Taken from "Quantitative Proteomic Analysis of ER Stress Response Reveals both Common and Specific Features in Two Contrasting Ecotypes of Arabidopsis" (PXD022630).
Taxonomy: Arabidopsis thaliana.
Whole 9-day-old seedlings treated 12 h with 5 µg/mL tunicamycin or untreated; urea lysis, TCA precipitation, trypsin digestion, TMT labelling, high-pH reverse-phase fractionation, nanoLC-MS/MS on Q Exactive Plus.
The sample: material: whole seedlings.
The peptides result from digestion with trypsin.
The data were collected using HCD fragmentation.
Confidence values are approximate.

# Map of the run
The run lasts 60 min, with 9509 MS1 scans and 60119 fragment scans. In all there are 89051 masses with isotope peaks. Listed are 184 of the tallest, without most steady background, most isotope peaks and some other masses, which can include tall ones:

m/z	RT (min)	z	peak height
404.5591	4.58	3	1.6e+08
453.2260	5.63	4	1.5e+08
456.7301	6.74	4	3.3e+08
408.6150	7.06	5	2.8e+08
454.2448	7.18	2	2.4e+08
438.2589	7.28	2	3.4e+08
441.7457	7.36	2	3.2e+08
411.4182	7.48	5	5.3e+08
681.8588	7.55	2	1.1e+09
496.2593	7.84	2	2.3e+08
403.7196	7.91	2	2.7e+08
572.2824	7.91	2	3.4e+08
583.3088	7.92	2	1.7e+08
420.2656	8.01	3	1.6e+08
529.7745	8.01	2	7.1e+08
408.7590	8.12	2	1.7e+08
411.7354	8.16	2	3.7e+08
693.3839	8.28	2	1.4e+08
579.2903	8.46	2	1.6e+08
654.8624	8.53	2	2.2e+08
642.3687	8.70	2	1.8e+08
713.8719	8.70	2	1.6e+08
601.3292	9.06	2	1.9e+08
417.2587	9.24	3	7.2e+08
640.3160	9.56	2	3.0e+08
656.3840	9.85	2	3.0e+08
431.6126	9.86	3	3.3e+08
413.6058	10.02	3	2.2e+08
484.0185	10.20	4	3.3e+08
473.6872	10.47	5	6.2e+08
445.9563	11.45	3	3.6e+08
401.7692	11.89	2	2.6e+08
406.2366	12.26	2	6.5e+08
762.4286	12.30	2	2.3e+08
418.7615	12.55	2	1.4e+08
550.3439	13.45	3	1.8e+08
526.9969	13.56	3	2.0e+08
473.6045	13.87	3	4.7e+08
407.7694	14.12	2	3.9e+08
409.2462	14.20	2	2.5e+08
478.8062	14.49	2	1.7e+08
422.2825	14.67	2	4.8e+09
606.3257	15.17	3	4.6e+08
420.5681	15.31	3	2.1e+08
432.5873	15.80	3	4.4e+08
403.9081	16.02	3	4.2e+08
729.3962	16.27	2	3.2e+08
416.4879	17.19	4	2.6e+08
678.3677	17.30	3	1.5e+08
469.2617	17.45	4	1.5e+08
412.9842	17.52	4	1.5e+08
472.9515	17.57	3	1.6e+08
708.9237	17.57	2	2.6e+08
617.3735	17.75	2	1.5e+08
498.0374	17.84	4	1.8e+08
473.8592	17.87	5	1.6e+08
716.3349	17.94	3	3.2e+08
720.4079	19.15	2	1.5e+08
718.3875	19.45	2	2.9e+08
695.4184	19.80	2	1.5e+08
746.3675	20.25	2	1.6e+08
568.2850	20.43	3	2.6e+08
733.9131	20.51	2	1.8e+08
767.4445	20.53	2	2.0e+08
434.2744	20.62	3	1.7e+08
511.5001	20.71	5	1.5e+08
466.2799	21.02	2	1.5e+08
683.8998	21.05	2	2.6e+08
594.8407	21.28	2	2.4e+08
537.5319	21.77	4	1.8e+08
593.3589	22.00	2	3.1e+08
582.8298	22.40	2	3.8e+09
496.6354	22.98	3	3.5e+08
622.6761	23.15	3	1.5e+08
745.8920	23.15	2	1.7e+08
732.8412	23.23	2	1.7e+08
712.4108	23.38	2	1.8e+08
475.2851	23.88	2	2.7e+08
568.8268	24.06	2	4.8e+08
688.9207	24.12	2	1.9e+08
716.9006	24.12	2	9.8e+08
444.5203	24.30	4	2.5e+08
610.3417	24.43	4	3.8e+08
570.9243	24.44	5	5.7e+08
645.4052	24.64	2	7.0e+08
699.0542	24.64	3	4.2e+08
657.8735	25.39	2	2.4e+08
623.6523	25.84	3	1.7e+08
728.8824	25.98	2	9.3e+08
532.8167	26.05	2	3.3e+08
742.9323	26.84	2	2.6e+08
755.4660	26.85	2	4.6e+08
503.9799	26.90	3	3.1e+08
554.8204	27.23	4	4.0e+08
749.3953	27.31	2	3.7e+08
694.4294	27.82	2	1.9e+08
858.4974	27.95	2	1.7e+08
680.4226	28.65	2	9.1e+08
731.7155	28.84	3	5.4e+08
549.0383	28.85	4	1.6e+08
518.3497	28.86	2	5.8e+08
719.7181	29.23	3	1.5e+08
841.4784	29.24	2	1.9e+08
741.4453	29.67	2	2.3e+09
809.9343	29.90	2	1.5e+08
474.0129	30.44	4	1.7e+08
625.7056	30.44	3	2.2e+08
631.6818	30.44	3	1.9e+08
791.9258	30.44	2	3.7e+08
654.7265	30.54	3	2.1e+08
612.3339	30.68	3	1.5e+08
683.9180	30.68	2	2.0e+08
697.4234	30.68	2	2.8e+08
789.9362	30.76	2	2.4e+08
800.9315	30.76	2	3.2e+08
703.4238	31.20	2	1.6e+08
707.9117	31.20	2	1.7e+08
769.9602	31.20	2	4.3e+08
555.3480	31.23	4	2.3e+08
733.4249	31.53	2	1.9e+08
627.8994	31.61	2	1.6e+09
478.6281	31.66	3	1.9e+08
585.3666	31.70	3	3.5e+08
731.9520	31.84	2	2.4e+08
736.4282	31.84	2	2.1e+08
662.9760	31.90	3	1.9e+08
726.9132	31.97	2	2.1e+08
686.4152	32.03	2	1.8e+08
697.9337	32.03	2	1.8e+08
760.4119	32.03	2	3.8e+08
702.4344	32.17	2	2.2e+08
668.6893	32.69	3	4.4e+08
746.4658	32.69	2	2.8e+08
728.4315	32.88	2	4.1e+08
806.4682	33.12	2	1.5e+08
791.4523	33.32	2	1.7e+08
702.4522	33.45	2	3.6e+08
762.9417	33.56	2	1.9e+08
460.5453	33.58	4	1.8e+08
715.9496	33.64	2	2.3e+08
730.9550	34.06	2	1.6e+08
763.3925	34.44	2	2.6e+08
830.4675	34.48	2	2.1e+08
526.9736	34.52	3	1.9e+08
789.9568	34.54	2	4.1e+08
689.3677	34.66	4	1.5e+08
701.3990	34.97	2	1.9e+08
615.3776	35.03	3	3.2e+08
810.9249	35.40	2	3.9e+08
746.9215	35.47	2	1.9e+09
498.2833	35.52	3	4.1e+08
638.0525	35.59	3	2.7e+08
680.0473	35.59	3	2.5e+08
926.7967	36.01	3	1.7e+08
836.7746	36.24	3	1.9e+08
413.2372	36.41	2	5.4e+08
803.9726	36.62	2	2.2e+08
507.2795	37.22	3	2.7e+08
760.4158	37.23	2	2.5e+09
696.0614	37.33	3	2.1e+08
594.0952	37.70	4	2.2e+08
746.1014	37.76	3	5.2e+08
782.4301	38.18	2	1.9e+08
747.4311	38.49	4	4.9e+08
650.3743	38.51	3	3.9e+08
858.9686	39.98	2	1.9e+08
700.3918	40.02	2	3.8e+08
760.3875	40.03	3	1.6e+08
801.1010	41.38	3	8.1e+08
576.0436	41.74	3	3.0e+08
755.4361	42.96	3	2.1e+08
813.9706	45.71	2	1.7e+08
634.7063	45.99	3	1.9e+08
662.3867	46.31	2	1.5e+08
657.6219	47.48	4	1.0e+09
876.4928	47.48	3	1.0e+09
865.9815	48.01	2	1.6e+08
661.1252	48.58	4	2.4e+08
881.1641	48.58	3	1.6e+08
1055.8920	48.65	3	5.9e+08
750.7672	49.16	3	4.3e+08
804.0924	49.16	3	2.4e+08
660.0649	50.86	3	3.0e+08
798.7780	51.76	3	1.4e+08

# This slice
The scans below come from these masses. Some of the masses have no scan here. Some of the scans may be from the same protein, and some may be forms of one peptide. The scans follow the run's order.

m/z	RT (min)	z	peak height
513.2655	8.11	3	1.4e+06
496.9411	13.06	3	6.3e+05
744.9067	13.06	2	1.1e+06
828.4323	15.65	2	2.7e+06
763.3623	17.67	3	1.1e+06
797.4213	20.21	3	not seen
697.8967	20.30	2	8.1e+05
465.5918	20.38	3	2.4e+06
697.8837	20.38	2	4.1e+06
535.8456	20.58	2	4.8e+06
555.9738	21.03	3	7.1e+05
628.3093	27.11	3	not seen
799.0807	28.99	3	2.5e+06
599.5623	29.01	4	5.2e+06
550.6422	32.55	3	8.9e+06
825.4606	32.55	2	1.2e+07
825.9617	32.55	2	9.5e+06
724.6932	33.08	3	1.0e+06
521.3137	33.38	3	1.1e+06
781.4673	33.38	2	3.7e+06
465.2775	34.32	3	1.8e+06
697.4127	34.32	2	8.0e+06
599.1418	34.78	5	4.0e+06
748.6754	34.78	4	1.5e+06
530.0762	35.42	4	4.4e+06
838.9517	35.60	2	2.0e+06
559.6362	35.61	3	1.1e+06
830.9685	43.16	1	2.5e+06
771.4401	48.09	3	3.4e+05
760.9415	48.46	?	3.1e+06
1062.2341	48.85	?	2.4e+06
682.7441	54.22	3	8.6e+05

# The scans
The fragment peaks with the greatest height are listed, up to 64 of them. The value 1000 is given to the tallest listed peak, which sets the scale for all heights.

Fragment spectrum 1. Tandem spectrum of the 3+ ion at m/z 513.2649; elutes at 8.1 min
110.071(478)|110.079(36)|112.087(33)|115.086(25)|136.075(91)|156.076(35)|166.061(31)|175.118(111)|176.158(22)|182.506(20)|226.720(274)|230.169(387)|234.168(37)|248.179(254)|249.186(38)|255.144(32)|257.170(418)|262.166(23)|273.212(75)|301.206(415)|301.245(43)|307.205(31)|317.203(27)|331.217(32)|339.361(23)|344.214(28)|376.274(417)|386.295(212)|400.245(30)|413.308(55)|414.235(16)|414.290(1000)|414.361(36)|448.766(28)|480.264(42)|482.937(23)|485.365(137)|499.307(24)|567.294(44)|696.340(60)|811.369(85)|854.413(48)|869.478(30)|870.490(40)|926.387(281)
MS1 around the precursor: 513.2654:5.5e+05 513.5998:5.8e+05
Call: [+229.1629]-SYSEDDVHK[+229.1629] - high
Source protein: YTH domain-containing protein ECT2 (ECT2, Q9LJE5) (or a close relative)
Ion assignments: {"110.071": "immonium H", "136.075": "immonium Y", "230.169": "whole tag", "257.170": "y2++", "317.203": "b1", "376.274": "y1", "480.264": "b2", "567.294": "b3", "696.340": "b4", "811.369": "b5", "926.387": "b6"}

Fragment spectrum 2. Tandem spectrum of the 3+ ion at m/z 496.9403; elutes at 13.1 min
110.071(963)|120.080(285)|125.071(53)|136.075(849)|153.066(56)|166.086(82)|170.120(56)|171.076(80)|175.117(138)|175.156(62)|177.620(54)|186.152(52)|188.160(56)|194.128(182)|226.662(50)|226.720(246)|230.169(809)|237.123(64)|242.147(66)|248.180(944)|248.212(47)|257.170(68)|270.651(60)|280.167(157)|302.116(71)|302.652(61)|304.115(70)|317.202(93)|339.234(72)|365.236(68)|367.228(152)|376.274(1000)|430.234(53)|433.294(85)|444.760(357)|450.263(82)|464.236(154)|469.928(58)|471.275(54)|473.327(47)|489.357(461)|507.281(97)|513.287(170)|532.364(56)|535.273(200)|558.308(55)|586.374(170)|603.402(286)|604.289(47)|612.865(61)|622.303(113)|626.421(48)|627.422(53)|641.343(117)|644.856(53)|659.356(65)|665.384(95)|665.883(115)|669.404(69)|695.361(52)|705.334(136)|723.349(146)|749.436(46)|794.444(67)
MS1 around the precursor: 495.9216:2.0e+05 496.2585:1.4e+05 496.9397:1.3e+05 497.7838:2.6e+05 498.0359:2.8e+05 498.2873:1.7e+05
Call: [+229.1629]-SM[+15.9949]ASTYNLK[+229.1629] - high
Source protein: Diaminopimelate decarboxylase 2, chloroplastic (LYSA2, Q94A94) (or a close relative)
Ion assignments: {"136.075": "immonium Y", "230.169": "whole tag", "317.202": "b1", "376.274": "y1", "464.236": "b2", "471.275": "b3-CH4SO", "489.357": "y2", "507.281": "a3", "513.287": "y7++", "535.273": "b3", "558.308": "b4-CH4SO", "586.374": "y3-NH3", "603.402": "y3", "604.289": "b4-H2O", "622.303": "b4", "659.356": "b5-CH4SO", "695.361": "a5", "705.334": "b5-H2O", "723.349": "b5", "749.436": "y4-NH3"}

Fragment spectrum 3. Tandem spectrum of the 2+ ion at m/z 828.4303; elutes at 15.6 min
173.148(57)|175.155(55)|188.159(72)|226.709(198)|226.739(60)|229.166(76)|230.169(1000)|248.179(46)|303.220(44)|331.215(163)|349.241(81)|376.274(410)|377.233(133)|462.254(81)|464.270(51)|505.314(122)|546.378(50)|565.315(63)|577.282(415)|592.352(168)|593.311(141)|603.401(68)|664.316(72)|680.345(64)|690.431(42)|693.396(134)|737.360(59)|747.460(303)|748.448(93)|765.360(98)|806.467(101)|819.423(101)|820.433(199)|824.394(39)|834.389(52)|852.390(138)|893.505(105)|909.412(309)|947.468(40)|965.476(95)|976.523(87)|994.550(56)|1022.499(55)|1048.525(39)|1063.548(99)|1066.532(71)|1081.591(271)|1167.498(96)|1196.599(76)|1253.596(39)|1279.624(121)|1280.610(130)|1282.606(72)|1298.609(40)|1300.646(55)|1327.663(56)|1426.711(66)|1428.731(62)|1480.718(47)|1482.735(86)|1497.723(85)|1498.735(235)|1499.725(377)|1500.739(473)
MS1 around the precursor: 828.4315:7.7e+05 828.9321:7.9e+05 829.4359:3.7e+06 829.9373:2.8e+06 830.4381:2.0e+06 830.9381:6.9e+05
Call: [+229.1629]-FSESGGDGSGGIK[+229.1629] - high
Source protein: Peroxisomal membrane protein PEX14 (PEX14, Q9FXT6)
Ion assignments: {"230.169": "whole tag", "349.241": "a1", "376.274": "y1", "377.233": "b1", "464.270": "b2", "546.378": "y3", "565.315": "a3", "593.311": "b3", "603.401": "y4", "680.345": "b4", "690.431": "y5", "737.360": "b5", "747.460": "y6", "819.423": "precursor-H2O++", "909.412": "b7", "976.523": "y9", "1063.548": "y10", "1167.498": "b11", "1279.624": "y12", "1280.610": "b12"}

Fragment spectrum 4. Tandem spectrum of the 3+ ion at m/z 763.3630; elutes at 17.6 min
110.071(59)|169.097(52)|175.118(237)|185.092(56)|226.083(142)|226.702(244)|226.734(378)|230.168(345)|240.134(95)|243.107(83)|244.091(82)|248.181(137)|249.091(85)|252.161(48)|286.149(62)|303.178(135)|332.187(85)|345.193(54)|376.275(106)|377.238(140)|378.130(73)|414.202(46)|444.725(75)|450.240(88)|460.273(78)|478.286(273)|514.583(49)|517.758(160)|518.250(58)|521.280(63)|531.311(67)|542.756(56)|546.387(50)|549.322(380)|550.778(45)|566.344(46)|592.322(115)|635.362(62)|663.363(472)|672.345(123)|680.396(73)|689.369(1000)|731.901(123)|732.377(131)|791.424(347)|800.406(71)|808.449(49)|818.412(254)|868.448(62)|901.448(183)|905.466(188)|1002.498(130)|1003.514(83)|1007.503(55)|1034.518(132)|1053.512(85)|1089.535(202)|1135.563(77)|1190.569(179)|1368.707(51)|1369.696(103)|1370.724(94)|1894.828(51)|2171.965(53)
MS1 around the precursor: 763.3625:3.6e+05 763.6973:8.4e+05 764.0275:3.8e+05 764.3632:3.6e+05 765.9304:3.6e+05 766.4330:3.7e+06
Call: [+229.1629]-FTANQNETSTM[+15.9949]EPAAFQR - high
Source protein: Peroxisomal membrane protein PEX14 (PEX14, Q9FXT6)
Ion assignments: {"169.097": "internal PA", "175.118": "y1", "226.083": "internal NE-H2O", "230.168": "whole tag", "240.134": "internal PAA", "243.107": "internal NQ", "244.091": "internal NE", "249.091": "internal TM[+15.9949]", "286.149": "y2-NH3", "303.178": "y2", "345.193": "y6++", "377.238": "b1", "378.130": "internal TM[+15.9949]E", "450.240": "y3", "460.273": "b2-H2O", "478.286": "b2", "521.280": "y4", "531.311": "b3-H2O", "549.322": "b3", "592.322": "y5", "635.362": "a4", "663.363": "b4", "672.345": "y6-NH3", "689.369": "y6", "791.424": "b5", "800.406": "y7-H2O", "818.412": "y7", "901.448": "y8-CH4SO", "905.466": "b6", "1002.498": "y9-CH4SO", "1003.514": "y9-CH4SO isotope", "1034.518": "b7", "1089.535": "y10-CH4SO", "1135.563": "b8", "1190.569": "y11-CH4SO", "1894.828": "y17-NH3"}

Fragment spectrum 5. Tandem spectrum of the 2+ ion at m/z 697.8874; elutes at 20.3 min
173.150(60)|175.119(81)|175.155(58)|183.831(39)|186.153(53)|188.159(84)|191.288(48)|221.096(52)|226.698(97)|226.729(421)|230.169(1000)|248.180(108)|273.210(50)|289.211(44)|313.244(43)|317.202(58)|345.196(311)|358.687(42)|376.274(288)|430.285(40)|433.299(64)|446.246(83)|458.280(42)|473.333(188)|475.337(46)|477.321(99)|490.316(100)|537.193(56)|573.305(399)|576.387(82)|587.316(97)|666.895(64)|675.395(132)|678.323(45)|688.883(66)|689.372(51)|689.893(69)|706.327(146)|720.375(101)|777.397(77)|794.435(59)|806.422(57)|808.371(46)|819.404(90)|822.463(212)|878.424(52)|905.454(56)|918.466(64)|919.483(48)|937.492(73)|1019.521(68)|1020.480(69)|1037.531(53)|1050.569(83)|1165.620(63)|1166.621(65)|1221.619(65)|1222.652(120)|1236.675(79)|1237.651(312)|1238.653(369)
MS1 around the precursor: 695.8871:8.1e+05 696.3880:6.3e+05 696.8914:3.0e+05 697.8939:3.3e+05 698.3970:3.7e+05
Call: [+229.1629]-DLDFGQNK[+229.1629] - high
Source protein: Berberine bridge enzyme-like 24 (At5g44380, Q9FKV0)
Ion assignments: {"230.169": "whole tag", "317.202": "a1", "345.196": "b1", "376.274": "y1", "430.285": "a2", "458.280": "b2", "490.316": "y2", "573.305": "b3", "675.395": "y4", "688.883": "precursor-H2O++", "689.372": "precursor-NH3++", "720.375": "b4", "777.397": "b5", "822.463": "y5", "905.454": "b6", "919.483": "y6-H2O", "937.492": "y6", "1050.569": "y7"}

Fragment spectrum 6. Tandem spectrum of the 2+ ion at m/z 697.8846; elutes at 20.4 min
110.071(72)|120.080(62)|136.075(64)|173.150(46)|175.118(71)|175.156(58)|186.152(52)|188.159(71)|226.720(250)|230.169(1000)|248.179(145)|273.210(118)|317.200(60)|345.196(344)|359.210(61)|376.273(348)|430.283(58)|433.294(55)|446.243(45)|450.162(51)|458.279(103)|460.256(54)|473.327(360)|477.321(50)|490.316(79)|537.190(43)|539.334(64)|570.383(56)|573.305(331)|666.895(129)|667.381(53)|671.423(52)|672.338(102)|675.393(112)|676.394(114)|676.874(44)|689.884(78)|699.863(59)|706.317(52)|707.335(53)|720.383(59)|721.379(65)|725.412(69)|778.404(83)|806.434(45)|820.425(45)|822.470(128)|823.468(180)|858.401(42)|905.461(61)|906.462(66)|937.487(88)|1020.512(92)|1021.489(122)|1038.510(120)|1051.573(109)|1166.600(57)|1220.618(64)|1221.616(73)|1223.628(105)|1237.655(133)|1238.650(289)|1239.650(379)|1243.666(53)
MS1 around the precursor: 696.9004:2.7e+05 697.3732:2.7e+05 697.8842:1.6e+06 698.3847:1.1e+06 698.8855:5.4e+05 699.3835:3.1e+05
Same precursor as scan 5 and at about the same time. Shared peaks include that scan's b3, b4, b6, y1, y2, y4, y5 and y6.
Call: [+229.1629]-DLDFGQNK[+229.1629] - high
Source protein: Berberine bridge enzyme-like 24 (At5g44380, Q9FKV0)
Ion assignments: {"120.080": "immonium F", "230.169": "whole tag", "317.200": "a1", "345.196": "b1", "376.273": "y1", "430.283": "a2", "458.279": "b2", "490.316": "y2", "573.305": "b3", "675.393": "y4", "720.383": "b4", "822.470": "y5", "905.461": "b6", "906.462": "b6 isotope", "937.487": "y6"}

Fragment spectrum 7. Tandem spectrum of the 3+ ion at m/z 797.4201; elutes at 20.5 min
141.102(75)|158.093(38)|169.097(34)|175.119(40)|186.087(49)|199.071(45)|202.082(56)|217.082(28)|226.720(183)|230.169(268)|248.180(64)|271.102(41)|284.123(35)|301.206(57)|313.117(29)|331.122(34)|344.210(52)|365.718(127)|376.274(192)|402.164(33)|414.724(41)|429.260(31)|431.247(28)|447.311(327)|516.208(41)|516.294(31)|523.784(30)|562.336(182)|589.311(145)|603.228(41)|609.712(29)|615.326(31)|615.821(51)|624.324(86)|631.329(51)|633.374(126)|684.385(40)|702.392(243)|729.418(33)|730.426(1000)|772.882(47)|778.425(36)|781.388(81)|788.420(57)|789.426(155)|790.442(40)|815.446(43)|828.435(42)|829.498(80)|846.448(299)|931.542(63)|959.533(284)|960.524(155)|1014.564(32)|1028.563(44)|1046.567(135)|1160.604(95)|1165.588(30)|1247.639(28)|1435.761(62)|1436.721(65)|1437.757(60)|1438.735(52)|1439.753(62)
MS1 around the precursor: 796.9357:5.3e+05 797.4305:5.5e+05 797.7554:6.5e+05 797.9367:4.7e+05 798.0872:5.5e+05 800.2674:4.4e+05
Call: [+229.1629]-NSGTLSGLSNSENAVPADAK[+229.1629] - high
Source protein: Ras-related protein RABF1 (RABF1, Q9CB01)
Ion assignments: {"141.102": "internal PA-CO", "158.093": "internal NA-CO", "169.097": "internal PA", "186.087": "internal NA", "199.071": "internal SE-H2O", "202.082": "internal SN", "217.082": "internal SE", "230.169": "whole tag", "284.123": "internal PAD", "313.117": "internal NSE-H2O", "331.122": "internal NSE", "344.210": "b1", "365.718": "y5++", "376.274": "y1", "402.164": "internal SENA", "431.247": "b2", "447.311": "y2", "562.336": "y3", "589.311": "b4", "615.821": "y10++", "633.374": "y4", "684.385": "b5-H2O", "702.392": "b5", "730.426": "y5", "789.426": "b6", "790.442": "b6 isotope", "828.435": "b7-H2O", "829.498": "y6", "846.448": "b7", "931.542": "a8", "959.533": "b8", "960.524": "b8 isotope", "1014.564": "y8", "1028.563": "b9-H2O", "1046.567": "b9", "1160.604": "b10", "1247.639": "b11"}

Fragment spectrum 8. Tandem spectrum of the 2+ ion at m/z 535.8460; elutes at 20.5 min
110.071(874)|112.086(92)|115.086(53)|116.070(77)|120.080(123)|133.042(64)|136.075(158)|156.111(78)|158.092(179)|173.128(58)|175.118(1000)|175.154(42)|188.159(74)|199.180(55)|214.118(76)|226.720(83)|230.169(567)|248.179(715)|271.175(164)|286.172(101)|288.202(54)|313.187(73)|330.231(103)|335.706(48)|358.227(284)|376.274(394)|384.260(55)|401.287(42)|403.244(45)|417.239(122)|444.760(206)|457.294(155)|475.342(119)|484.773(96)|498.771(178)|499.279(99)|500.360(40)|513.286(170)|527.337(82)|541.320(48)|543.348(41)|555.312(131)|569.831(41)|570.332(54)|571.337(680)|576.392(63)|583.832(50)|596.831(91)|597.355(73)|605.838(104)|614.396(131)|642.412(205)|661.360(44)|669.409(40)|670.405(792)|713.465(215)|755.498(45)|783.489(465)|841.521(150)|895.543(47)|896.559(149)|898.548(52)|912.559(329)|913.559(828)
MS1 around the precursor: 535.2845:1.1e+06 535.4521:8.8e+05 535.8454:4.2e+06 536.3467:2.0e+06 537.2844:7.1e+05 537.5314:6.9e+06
Call: [+229.1629]-QVNVLLR - high
Source protein: Diaminopimelate decarboxylase 2, chloroplastic (LYSA2, Q94A94) (or a close relative)
Ion assignments: {"112.086": "immonium R-NH3", "158.092": "y1-NH3", "175.118": "y1", "230.169": "whole tag", "271.175": "y2-NH3", "288.202": "y2", "313.187": "internal VNV", "330.231": "a1", "358.227": "b1", "384.260": "y3-NH3", "401.287": "y3", "457.294": "b2", "527.337": "precursor-NH3++", "543.348": "a3", "571.337": "b3", "614.396": "y5", "642.412": "a4", "670.405": "b4", "713.465": "y6", "755.498": "a5", "783.489": "b5"}

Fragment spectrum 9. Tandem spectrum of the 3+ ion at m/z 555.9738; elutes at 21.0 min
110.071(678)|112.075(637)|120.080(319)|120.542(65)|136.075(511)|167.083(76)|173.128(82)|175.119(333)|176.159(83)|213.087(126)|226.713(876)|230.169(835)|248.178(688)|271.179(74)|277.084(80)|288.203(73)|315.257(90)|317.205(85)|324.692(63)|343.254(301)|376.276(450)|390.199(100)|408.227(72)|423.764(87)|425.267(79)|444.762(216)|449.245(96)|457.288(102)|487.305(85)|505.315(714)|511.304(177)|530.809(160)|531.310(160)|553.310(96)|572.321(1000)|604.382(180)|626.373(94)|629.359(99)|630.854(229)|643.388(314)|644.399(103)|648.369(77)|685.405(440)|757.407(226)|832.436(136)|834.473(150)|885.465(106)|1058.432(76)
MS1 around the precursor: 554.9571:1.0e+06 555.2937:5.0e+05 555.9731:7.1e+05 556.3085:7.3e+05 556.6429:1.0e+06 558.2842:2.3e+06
Call: [+229.1629]-VQDIM[+15.9949]ETVEK[+229.1629] - high
Source protein: Diaminopimelate decarboxylase 2, chloroplastic (LYSA2, Q94A94)
Ion assignments: {"230.169": "whole tag", "376.276": "y1", "487.305": "y2-H2O", "505.315": "y2", "572.321": "b3", "604.382": "y3", "685.405": "b4", "832.436": "b5", "834.473": "y5"}

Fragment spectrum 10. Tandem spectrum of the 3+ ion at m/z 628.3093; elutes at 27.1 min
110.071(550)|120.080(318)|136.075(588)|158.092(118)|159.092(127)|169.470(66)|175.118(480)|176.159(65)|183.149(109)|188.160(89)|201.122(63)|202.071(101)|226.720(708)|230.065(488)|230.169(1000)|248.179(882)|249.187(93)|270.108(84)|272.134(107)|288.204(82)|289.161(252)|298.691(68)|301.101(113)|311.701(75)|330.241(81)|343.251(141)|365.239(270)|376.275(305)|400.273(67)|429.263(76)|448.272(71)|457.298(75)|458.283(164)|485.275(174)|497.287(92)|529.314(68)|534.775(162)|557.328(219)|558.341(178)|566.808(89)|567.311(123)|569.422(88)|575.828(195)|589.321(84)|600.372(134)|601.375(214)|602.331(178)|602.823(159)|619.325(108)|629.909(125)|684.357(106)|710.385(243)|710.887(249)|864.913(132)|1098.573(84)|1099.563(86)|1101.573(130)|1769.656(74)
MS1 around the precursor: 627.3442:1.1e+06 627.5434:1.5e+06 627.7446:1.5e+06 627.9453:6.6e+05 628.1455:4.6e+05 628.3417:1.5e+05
Call: no confident match

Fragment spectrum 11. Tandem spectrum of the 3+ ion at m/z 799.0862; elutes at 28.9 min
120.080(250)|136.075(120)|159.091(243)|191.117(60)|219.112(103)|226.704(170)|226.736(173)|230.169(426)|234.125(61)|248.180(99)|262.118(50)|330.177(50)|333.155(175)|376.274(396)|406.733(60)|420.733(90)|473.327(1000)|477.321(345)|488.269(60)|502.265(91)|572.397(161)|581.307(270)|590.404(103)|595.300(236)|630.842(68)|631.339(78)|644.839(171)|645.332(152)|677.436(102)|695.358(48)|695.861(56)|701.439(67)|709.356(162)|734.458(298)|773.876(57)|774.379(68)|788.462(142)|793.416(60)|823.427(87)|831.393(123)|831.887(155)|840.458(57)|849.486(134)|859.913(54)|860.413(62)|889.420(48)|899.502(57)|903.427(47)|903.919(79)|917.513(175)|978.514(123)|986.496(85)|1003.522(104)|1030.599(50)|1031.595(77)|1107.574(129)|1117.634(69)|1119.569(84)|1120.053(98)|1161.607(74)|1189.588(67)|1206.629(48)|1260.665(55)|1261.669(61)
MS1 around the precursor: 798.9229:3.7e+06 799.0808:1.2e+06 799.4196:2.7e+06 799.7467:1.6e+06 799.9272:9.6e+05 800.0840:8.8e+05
Call: [+229.1629]-MRPPEYWVEEDGSITK[+229.1629] - fairly high
Source protein: Diaminopimelate decarboxylase 2, chloroplastic (LYSA2, Q94A94) (or a close relative)
Ion assignments: {"136.075": "immonium Y", "159.091": "immonium W", "230.169": "whole tag", "376.274": "y1", "420.733": "b5++", "477.321": "y2", "502.265": "b6++", "572.397": "y3-H2O", "590.404": "y3", "595.300": "b7++", "644.839": "b8++", "645.332": "b8++ isotope", "677.436": "y4", "709.356": "b9++", "734.458": "y5", "773.876": "b10++", "774.379": "b10++ isotope", "793.416": "precursor-NH3+++", "823.427": "b5-NH3", "831.393": "b11++", "831.887": "b11++ isotope", "840.458": "b5", "849.486": "y6", "859.913": "b12++", "860.413": "b12++ isotope", "903.427": "b13++", "903.919": "b13++ isotope", "978.514": "y7", "986.496": "b6-NH3", "1003.522": "b6", "1107.574": "y8", "1161.607": "a7", "1189.588": "b7", "1206.629": "y9"}

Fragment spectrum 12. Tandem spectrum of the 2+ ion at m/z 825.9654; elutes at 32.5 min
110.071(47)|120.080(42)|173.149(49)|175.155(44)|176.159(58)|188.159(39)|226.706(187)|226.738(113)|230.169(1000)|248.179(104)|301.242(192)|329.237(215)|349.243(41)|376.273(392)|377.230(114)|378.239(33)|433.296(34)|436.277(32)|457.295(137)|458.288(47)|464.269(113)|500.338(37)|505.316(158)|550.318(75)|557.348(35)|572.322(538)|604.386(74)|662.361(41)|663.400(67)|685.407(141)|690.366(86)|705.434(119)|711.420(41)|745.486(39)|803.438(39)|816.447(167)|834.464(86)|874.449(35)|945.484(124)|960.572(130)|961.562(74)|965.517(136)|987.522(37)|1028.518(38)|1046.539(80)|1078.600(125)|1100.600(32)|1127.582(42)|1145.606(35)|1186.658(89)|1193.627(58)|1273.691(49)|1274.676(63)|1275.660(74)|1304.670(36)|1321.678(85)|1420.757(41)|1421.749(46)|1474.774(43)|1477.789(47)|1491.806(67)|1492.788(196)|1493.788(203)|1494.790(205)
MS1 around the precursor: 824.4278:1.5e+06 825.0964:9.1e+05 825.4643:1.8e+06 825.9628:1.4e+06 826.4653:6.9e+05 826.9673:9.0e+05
Call: [+229.1629]-VQDIMETVEK[+229.1629] selected as M+1 - fairly high
Source protein: Diaminopimelate decarboxylase 2, chloroplastic (LYSA2, Q94A94)
Ion assignments: {"230.169": "whole tag", "301.242": "a1", "329.237": "b1", "376.273": "y1", "457.295": "b2", "505.316": "y2", "572.322": "b3", "604.386": "y3", "685.407": "b4", "705.434": "y4", "816.447": "b5", "945.484": "b6", "965.517": "y6", "1028.518": "b7-H2O", "1046.539": "b7", "1078.600": "y7", "1127.582": "b8-H2O", "1145.606": "b8", "1193.627": "y8", "1304.670": "y9-NH3", "1321.678": "y9"}

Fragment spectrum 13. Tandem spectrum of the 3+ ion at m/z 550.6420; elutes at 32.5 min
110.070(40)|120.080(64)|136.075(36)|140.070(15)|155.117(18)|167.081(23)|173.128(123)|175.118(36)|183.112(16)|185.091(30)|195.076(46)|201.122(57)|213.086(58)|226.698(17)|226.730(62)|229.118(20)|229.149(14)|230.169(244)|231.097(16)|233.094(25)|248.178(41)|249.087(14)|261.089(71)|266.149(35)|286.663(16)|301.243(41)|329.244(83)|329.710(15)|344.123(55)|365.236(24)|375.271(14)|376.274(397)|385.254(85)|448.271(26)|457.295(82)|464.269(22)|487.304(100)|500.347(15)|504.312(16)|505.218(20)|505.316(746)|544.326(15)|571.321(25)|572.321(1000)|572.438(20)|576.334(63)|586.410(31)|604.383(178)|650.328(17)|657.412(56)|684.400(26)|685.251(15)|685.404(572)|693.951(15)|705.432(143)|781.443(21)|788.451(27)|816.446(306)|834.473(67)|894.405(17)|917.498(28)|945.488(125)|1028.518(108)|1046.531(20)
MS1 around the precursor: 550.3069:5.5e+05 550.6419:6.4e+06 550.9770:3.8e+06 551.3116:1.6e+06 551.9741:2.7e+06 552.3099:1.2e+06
Against scan 9, this peptide measures about 16.00 Da lighter. The peaks in common include scan 9's b3, b4, y1, y2, y3 and y5. Shifted by that mass: scan 9's b5 to 816.446.
Call: [+229.1629]-VQDIMETVEK[+229.1629] - high
Source protein: Diaminopimelate decarboxylase 2, chloroplastic (LYSA2, Q94A94)
Ion assignments: {"173.128": "internal TV-CO", "183.112": "internal TV-H2O", "201.122": "internal TV", "213.086": "internal ET-H2O", "229.118": "internal DI", "230.169": "whole tag", "231.097": "internal ET", "233.094": "internal ME-CO", "261.089": "internal ME", "301.243": "a1", "376.274": "y1", "457.295": "b2", "487.304": "y2-H2O", "505.316": "y2", "544.326": "a3", "572.321": "b3", "604.383": "y3", "657.412": "a4", "685.404": "b4", "705.432": "y4", "788.451": "a5", "816.446": "b5", "834.473": "y5", "917.498": "a6", "945.488": "b6", "1028.518": "b7-H2O", "1046.531": "b7"}

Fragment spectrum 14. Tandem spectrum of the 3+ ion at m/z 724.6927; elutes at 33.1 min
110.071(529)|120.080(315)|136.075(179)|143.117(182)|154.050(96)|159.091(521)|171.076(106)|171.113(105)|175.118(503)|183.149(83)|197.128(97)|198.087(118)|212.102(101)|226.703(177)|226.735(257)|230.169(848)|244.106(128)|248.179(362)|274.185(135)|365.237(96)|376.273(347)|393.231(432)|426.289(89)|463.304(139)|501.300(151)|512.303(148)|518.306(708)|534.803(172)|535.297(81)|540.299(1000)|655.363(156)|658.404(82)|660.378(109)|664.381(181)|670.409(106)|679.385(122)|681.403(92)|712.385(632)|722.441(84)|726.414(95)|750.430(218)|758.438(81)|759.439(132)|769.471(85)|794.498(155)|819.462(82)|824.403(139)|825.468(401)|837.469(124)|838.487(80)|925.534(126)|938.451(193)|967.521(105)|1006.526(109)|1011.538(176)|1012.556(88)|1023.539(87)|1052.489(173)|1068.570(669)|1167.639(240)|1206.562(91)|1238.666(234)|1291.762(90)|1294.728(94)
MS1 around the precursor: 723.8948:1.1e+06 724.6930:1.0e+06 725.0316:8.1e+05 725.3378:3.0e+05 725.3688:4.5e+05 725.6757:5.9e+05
Call: [+229.1629]-YFPISEGPNNC[+57.0215]YNIVR - high
Source protein: Receptor-like protein 4 (RLP4, F4HWL3)
Ion assignments: {"120.080": "immonium F", "136.075": "immonium Y", "175.118": "y1", "230.169": "whole tag", "274.185": "y2", "365.237": "a1", "393.231": "b1", "512.303": "a2", "540.299": "b2", "664.381": "y5", "722.441": "a4", "750.430": "b4", "819.462": "b5-H2O", "824.403": "y6", "837.469": "b5", "938.451": "y7", "1023.539": "b7", "1052.489": "y8", "1206.562": "y10"}

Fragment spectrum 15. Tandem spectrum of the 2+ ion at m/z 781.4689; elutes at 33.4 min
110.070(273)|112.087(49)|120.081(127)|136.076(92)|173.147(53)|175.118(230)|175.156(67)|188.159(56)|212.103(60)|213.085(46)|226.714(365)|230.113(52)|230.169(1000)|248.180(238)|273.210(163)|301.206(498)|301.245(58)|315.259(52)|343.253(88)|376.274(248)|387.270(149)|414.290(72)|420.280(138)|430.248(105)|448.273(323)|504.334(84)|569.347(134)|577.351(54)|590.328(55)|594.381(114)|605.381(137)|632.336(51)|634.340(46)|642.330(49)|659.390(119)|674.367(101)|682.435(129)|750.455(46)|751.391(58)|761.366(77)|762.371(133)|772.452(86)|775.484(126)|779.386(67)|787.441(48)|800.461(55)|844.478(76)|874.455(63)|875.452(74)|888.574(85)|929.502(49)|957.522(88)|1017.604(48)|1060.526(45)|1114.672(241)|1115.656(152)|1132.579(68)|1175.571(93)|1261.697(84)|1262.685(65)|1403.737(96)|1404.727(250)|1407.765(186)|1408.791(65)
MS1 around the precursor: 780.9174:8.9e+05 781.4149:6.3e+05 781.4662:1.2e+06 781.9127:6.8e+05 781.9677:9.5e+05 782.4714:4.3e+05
Call: [+229.1629]-AFPELGLTQK[+229.1629] - high
Source protein: Berberine bridge enzyme-like 24 (At5g44380, Q9FKV0)
Ion assignments: {"120.081": "immonium F", "230.169": "whole tag", "273.210": "a1", "301.206": "b1", "376.274": "y1", "420.280": "a2", "448.273": "b2", "504.334": "y2", "605.381": "y3", "674.367": "b4", "772.452": "precursor-H2O++", "775.484": "y5", "787.441": "b5", "844.478": "b6", "888.574": "y6", "1017.604": "y7", "1114.672": "y8", "1261.697": "y9", "1262.685": "y9 isotope"}

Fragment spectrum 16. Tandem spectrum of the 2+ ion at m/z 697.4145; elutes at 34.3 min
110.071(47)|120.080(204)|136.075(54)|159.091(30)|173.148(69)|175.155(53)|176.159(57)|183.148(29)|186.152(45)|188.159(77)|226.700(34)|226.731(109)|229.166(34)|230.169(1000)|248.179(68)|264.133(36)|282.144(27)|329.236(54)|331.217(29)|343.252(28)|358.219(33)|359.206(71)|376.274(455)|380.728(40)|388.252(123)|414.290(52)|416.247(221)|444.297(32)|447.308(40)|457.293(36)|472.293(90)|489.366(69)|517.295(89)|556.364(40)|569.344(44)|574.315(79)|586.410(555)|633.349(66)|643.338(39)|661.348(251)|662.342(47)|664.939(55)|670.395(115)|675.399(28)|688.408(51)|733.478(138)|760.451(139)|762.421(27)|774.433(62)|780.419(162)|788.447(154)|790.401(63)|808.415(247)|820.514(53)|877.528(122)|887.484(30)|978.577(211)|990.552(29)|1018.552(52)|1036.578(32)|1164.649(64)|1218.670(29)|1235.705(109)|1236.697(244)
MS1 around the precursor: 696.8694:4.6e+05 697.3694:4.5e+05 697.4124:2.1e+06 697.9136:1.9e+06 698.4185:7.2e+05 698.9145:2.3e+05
Call: [+229.1629]-WTGSFPLK[+229.1629] - high
Source protein: YTH domain-containing protein ECT2 (ECT2, Q9LJE5) (or a close relative)
Ion assignments: {"120.080": "immonium F", "159.091": "immonium W", "230.169": "whole tag", "376.274": "y1", "388.252": "a1", "416.247": "b1", "517.295": "b2", "574.315": "b3", "586.410": "y3", "633.349": "a4", "643.338": "b4-H2O", "661.348": "b4", "662.342": "b4 isotope", "688.408": "precursor-H2O++", "733.478": "y4", "780.419": "a5", "790.401": "b5-H2O", "808.415": "b5", "820.514": "y5", "877.528": "y6", "978.577": "y7", "990.552": "a7", "1018.552": "b7"}

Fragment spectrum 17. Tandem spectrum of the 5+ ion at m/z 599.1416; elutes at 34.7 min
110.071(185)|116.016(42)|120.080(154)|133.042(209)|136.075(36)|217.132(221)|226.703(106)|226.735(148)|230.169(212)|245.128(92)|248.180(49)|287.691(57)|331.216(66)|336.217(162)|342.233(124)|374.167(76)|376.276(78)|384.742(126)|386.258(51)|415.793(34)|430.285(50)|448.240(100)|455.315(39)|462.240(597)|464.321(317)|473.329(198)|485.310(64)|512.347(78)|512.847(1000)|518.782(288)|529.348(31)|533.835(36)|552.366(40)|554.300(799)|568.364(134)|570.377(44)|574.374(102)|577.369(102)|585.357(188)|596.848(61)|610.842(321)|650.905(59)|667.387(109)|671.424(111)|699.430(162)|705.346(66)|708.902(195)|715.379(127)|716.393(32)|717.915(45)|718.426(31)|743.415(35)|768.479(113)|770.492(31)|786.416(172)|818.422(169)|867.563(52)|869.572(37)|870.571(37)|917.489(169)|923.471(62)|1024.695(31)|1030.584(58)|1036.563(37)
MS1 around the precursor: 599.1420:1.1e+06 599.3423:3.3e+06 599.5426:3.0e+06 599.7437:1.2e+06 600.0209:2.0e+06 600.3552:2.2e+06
Call: [+229.1629]-QIEDAHIAILTC[+57.0215]PFEPPK[+229.1629]PK[+229.1629] - high
Source protein: T-complex protein 1 subunit epsilon (CCT5, O04450)
Ion assignments: {"110.071": "immonium H", "120.080": "immonium F", "133.042": "immonium C(cam)", "217.132": "internal PF-CO", "230.169": "whole tag", "245.128": "internal PF", "342.233": "y5+++", "374.167": "internal PFE", "376.276": "y1", "415.793": "y3++", "455.315": "y2-H2O", "462.240": "b6++", "464.321": "y4++", "473.329": "y2", "512.847": "y5++", "518.782": "b7++", "552.366": "internal PPK[+229.1629]", "554.300": "b8++", "568.364": "y6-H2O++", "577.369": "y6++", "610.842": "b9++", "650.905": "y7++", "667.387": "b10++", "699.430": "y8++", "708.902": "b11-H2O++", "715.379": "b4", "716.393": "b4 isotope", "717.915": "b11++", "718.426": "b11++ isotope", "786.416": "b5", "923.471": "b6", "1024.695": "y5", "1036.563": "b7"}
Likely interfering peptide: [+229.1629]-LDSC[+57.0215]LVIPPPTK[+229.1629] (3+), giving y3 574.374, y4 671.424, b4 705.346, y5 768.479, b5 818.422, b6 917.489, b7 1030.584

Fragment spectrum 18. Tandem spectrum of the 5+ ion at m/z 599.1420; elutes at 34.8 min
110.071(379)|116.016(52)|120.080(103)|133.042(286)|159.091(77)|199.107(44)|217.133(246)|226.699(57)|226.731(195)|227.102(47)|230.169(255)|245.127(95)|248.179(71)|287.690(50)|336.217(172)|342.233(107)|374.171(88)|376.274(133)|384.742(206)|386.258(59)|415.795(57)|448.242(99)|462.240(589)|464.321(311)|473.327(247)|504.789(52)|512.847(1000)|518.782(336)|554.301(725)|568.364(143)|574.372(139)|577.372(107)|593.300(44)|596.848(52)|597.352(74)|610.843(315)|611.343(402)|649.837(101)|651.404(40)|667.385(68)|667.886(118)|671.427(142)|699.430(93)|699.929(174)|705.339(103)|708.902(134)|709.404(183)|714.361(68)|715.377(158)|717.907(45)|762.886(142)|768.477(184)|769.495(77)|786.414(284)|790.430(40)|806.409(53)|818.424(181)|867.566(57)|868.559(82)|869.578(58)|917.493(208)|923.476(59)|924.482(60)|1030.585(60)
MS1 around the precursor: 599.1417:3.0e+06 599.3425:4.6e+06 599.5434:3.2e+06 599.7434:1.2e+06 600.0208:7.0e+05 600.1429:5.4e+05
The same precursor as scan 17 and at about the same time. The peaks in common include scan 17's y1, y2, y3++, y4++, y5++, y5+++, y6++ and y8++.
Call: [+229.1629]-QIEDAHIAILTC[+57.0215]PFEPPK[+229.1629]PK[+229.1629] - high
Source protein: T-complex protein 1 subunit epsilon (CCT5, O04450)
Ion assignments: {"110.071": "immonium H", "120.080": "immonium F", "133.042": "immonium C(cam)", "199.107": "internal EP-CO", "217.133": "internal PF-CO", "227.102": "internal EP", "230.169": "whole tag", "245.127": "internal PF", "342.233": "y5+++", "374.171": "internal PFE", "376.274": "y1", "415.795": "y3++", "462.240": "b6++", "464.321": "y4++", "473.327": "y2", "512.847": "y5++", "518.782": "b7++", "554.301": "b8++", "568.364": "y6-H2O++", "577.372": "y6++", "610.843": "b9++", "611.343": "b9++ isotope", "667.385": "b10++", "699.430": "y8++", "708.902": "b11-H2O++", "709.404": "b11-H2O++ isotope", "715.377": "b4", "717.907": "b11++", "786.414": "b5", "923.476": "b6", "924.482": "b6 isotope"}
Likely interfering peptide: [+229.1629]-LDSC[+57.0215]LVIPPPTK[+229.1629] (3+), giving y3 574.372, y4 671.427, b4 705.339, y5 768.477, b5 818.424, b6 917.493, b7 1030.585

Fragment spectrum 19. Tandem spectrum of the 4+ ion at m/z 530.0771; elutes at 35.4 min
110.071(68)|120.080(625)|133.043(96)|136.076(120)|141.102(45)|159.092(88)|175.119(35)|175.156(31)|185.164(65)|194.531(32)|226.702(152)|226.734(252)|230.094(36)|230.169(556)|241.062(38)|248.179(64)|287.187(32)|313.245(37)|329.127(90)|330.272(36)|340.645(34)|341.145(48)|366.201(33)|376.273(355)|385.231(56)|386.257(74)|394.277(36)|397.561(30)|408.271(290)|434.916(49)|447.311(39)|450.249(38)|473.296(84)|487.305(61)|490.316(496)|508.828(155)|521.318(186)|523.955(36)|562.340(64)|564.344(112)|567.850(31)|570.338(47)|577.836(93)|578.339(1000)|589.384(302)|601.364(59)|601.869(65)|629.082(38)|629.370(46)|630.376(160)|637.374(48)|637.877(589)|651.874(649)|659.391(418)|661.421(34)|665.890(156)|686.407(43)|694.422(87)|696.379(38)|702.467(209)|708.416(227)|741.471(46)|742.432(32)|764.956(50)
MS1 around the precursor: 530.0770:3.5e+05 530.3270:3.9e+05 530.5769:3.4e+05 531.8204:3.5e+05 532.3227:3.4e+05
Call: [+229.1629]-DLK[+229.1629]PENFLLVNK[+229.1629] - high
Source protein: Calcium-dependent protein kinase 5 (CPK5, Q38871) (or a close relative)
Ion assignments: {"120.080": "immonium F", "230.169": "whole tag", "341.145": "internal PEN", "376.273": "y1", "408.271": "b3++", "490.316": "y2", "521.318": "b5++", "578.339": "b6++", "589.384": "y3", "651.874": "b7++", "702.467": "y4", "708.416": "b8++", "764.956": "b9++"}

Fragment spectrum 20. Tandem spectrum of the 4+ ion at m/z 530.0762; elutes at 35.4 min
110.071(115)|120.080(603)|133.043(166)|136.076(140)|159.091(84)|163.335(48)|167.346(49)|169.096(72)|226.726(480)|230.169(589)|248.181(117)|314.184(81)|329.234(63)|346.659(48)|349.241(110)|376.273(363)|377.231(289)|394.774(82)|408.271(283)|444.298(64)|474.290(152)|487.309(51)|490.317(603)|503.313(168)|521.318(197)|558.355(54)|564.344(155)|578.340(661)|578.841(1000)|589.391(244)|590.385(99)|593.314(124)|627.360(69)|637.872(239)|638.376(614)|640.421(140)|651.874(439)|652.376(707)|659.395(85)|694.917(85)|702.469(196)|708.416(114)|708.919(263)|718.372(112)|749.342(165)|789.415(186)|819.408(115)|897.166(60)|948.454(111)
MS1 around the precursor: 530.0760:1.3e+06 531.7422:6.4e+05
Same precursor as scan 19 and at about the same time. Shared peaks include scan 19's b3++, b5++, b6++, b7++, b8++, y1, y2 and y4.
Call: [+229.1629]-DLK[+229.1629]PENFLLVNK[+229.1629] - high
Source protein: Calcium-dependent protein kinase 5 (CPK5, Q38871) (or a close relative)
Ion assignments: {"120.080": "immonium F", "230.169": "whole tag", "376.273": "y1", "408.271": "b3++", "490.317": "y2", "521.318": "b5++", "578.340": "b6++", "651.874": "b7++", "702.469": "y4", "708.416": "b8++"}

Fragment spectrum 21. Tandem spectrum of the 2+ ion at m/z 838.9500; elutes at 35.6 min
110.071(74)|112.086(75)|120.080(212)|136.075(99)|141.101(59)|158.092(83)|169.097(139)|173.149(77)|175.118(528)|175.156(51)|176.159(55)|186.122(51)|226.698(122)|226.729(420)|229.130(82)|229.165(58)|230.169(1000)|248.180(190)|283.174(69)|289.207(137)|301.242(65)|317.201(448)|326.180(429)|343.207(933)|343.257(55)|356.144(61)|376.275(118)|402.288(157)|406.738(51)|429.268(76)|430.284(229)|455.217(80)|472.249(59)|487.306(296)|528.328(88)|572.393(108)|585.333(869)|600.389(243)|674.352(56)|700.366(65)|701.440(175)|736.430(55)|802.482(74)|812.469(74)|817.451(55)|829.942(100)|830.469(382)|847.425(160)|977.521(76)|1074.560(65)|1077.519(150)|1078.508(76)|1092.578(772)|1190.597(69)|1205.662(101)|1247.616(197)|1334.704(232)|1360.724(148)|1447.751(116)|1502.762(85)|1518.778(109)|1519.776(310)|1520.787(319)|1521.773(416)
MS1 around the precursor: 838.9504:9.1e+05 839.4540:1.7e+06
Call: [+229.1629]-SLGLTEFDIEPAR - high
Source protein: 3-ketoacyl-CoA synthase 19 (KCS19, Q9LZ72)
Ion assignments: {"112.086": "immonium R-NH3", "120.080": "immonium F", "141.101": "internal PA-CO", "158.092": "y1-NH3", "169.097": "internal PA", "175.118": "y1", "229.130": "y2-NH3", "230.169": "whole tag", "289.207": "a1", "317.201": "b1", "326.180": "y3-NH3", "343.207": "y3", "402.288": "a2", "430.284": "b2", "455.217": "y4-NH3", "472.249": "y4", "487.306": "b3", "572.393": "a4", "585.333": "y5", "600.389": "b4", "700.366": "y6", "701.440": "b5", "802.482": "a6", "812.469": "b6-H2O", "829.942": "precursor-H2O++", "830.469": "b6", "847.425": "y7", "1074.560": "b8-H2O", "1077.519": "y9", "1078.508": "y9 isotope", "1092.578": "b8", "1190.597": "y10", "1205.662": "b9", "1247.616": "y11", "1334.704": "b10", "1360.724": "y12", "1502.762": "b12"}

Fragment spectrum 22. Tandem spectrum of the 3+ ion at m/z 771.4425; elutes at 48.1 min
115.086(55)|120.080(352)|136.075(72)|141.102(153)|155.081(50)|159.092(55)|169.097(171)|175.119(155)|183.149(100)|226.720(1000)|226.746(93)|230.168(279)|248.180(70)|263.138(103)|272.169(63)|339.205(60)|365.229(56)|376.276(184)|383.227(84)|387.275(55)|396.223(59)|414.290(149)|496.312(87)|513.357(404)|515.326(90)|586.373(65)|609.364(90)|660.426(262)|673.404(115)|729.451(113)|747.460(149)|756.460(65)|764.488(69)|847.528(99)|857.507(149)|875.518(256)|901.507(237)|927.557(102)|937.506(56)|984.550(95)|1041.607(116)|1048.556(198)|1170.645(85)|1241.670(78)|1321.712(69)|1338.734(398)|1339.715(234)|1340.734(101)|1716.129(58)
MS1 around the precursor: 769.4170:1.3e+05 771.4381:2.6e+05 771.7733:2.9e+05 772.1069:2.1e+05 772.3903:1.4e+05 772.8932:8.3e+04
Call: [+229.1629]-IAVFSQVPAENGELIQVLR - high
Source protein: 3-isopropylmalate dehydratase (AT9943_LOCUS9297, A0A7G2EJL0)
Ion assignments: {"120.080": "immonium F", "141.102": "internal PA-CO", "169.097": "internal PA", "175.119": "y1", "230.168": "whole tag", "387.275": "y3", "396.223": "internal QVPA", "414.290": "b2", "513.357": "b3", "515.326": "y4", "660.426": "b4", "729.451": "b5-H2O", "747.460": "b5", "847.528": "a6", "857.507": "b6-H2O", "875.518": "b6", "927.557": "y8", "1041.607": "y9", "1170.645": "y10", "1241.670": "y11", "1321.712": "y12-NH3", "1338.734": "y12"}

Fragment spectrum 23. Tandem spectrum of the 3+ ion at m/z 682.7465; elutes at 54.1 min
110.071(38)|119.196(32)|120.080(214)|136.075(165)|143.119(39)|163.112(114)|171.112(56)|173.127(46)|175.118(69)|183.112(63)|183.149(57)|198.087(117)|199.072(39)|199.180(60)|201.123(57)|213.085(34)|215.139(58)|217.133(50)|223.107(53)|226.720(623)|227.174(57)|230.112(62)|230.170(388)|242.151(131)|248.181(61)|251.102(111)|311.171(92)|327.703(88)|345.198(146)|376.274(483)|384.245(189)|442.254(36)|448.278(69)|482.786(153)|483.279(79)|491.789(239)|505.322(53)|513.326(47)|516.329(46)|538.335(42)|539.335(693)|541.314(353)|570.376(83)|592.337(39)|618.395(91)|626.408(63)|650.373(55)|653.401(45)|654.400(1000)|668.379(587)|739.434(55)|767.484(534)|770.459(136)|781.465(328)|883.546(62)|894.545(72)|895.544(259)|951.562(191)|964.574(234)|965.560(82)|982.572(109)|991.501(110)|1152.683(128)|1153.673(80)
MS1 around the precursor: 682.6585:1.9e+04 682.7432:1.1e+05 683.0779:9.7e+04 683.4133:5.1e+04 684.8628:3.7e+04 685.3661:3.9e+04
Call: [+229.1629]-DPVLLQSLGLLEYK[+229.1629] - high
Source protein: Protein high chlorophyll fluorescent 107 (HCF107, Q8RWG2)
Ion assignments: {"136.075": "immonium Y", "143.119": "internal LG-CO", "171.112": "internal LG", "173.127": "internal SL-CO", "183.112": "internal SL-H2O", "199.180": "internal LL-CO", "201.123": "internal SL", "227.174": "internal LL", "230.170": "whole tag", "242.151": "internal LQ", "345.198": "b1", "376.274": "y1", "442.254": "b2", "513.326": "a3", "539.335": "y2", "541.314": "b3", "626.408": "a4", "650.373": "y3-H2O", "654.400": "b4", "668.379": "y3", "767.484": "b5", "781.465": "y4", "894.545": "y5", "895.544": "b6", "951.562": "y6", "964.574": "b7-H2O", "965.560": "b7-NH3", "982.572": "b7", "1152.683": "b9", "1153.673": "b9 isotope"}

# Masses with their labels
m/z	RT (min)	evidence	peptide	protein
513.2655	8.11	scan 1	[+229.1629]-SYSEDDVHK[+229.1629]	ECT2 (or a close relative)
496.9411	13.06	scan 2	[+229.1629]-SM[+15.9949]ASTYNLK[+229.1629]	LYSA2 (or a close relative)
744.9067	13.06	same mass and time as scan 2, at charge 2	[+229.1629]-SM[+15.9949]ASTYNLK[+229.1629]	LYSA2 (or a close relative)
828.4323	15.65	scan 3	[+229.1629]-FSESGGDGSGGIK[+229.1629]	PEX14
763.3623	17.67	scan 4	[+229.1629]-FTANQNETSTM[+15.9949]EPAAFQR	PEX14
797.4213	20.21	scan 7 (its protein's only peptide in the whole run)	[+229.1629]-NSGTLSGLSNSENAVPADAK[+229.1629]	RABF1 (rests on one peptide)
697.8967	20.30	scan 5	[+229.1629]-DLDFGQNK[+229.1629]	At5g44380
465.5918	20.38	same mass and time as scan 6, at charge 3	[+229.1629]-DLDFGQNK[+229.1629]	At5g44380
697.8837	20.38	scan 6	[+229.1629]-DLDFGQNK[+229.1629]	At5g44380
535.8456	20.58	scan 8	[+229.1629]-QVNVLLR	LYSA2 (or a close relative)
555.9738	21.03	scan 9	[+229.1629]-VQDIM[+15.9949]ETVEK[+229.1629]	LYSA2
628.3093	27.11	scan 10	not assigned	-
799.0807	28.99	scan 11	[+229.1629]-MRPPEYWVEEDGSITK[+229.1629]	LYSA2 (or a close relative)
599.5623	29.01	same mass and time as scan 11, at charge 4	[+229.1629]-MRPPEYWVEEDGSITK[+229.1629]	LYSA2 (or a close relative)
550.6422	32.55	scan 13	[+229.1629]-VQDIMETVEK[+229.1629]	LYSA2
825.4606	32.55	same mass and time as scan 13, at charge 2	[+229.1629]-VQDIMETVEK[+229.1629]	LYSA2
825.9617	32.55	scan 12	[+229.1629]-VQDIMETVEK[+229.1629] selected as M+1	LYSA2
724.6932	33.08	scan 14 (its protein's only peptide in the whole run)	[+229.1629]-YFPISEGPNNC[+57.0215]YNIVR	RLP4 (rests on one peptide)
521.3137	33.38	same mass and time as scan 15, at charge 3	[+229.1629]-AFPELGLTQK[+229.1629]	At5g44380
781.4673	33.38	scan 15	[+229.1629]-AFPELGLTQK[+229.1629]	At5g44380
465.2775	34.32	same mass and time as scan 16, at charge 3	[+229.1629]-WTGSFPLK[+229.1629]	ECT2 (or a close relative)
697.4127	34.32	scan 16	[+229.1629]-WTGSFPLK[+229.1629]	ECT2 (or a close relative)
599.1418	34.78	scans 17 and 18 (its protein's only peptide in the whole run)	[+229.1629]-QIEDAHIAILTC[+57.0215]PFEPPK[+229.1629]PK[+229.1629]	CCT5 (rests on one peptide)
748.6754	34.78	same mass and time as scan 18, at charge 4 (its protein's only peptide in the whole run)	[+229.1629]-QIEDAHIAILTC[+57.0215]PFEPPK[+229.1629]PK[+229.1629]	CCT5 (rests on one peptide)
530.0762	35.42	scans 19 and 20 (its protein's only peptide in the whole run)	[+229.1629]-DLK[+229.1629]PENFLLVNK[+229.1629]	CPK5 (or a close relative) (rests on one peptide)
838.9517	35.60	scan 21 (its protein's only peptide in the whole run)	[+229.1629]-SLGLTEFDIEPAR	KCS19 (rests on one peptide)
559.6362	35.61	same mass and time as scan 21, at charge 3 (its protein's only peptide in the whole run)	[+229.1629]-SLGLTEFDIEPAR	KCS19 (rests on one peptide)
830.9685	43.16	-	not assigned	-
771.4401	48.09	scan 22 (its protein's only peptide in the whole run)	[+229.1629]-IAVFSQVPAENGELIQVLR	3-isopropylmalate dehydratase (A0A7G2EJL0) (rests on one peptide)
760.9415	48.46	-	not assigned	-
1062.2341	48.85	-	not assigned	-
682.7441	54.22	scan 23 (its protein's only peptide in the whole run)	[+229.1629]-DPVLLQSLGLLEYK[+229.1629]	HCF107 (rests on one peptide)

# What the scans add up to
- Scans 1 and 16: 2 peptides of YTH domain-containing protein ECT2 (ECT2, Q9LJE5). These scans cover residues 449-457 and 526-533 of its 667 residues. Each could also come from a close relative.
- Scans 2, 8, 9, 11, 12 and 13: 4 peptides of Diaminopimelate decarboxylase 2, chloroplastic (LYSA2, Q94A94). These scans cover residues 87-96, 212-218 and 448-472 of its 489 residues. 3 of the peptides could also come from a close relative.
- Scans 3 and 4: 2 peptides of Peroxisomal membrane protein PEX14 (PEX14, Q9FXT6). These scans cover residues 407-424 and 477-489 of its 507 residues.
- Scans 5, 6 and 15: 2 peptides of Berberine bridge enzyme-like 24 (At5g44380, Q9FKV0). These scans cover residues 334-343 and 485-492 of its 541 residues.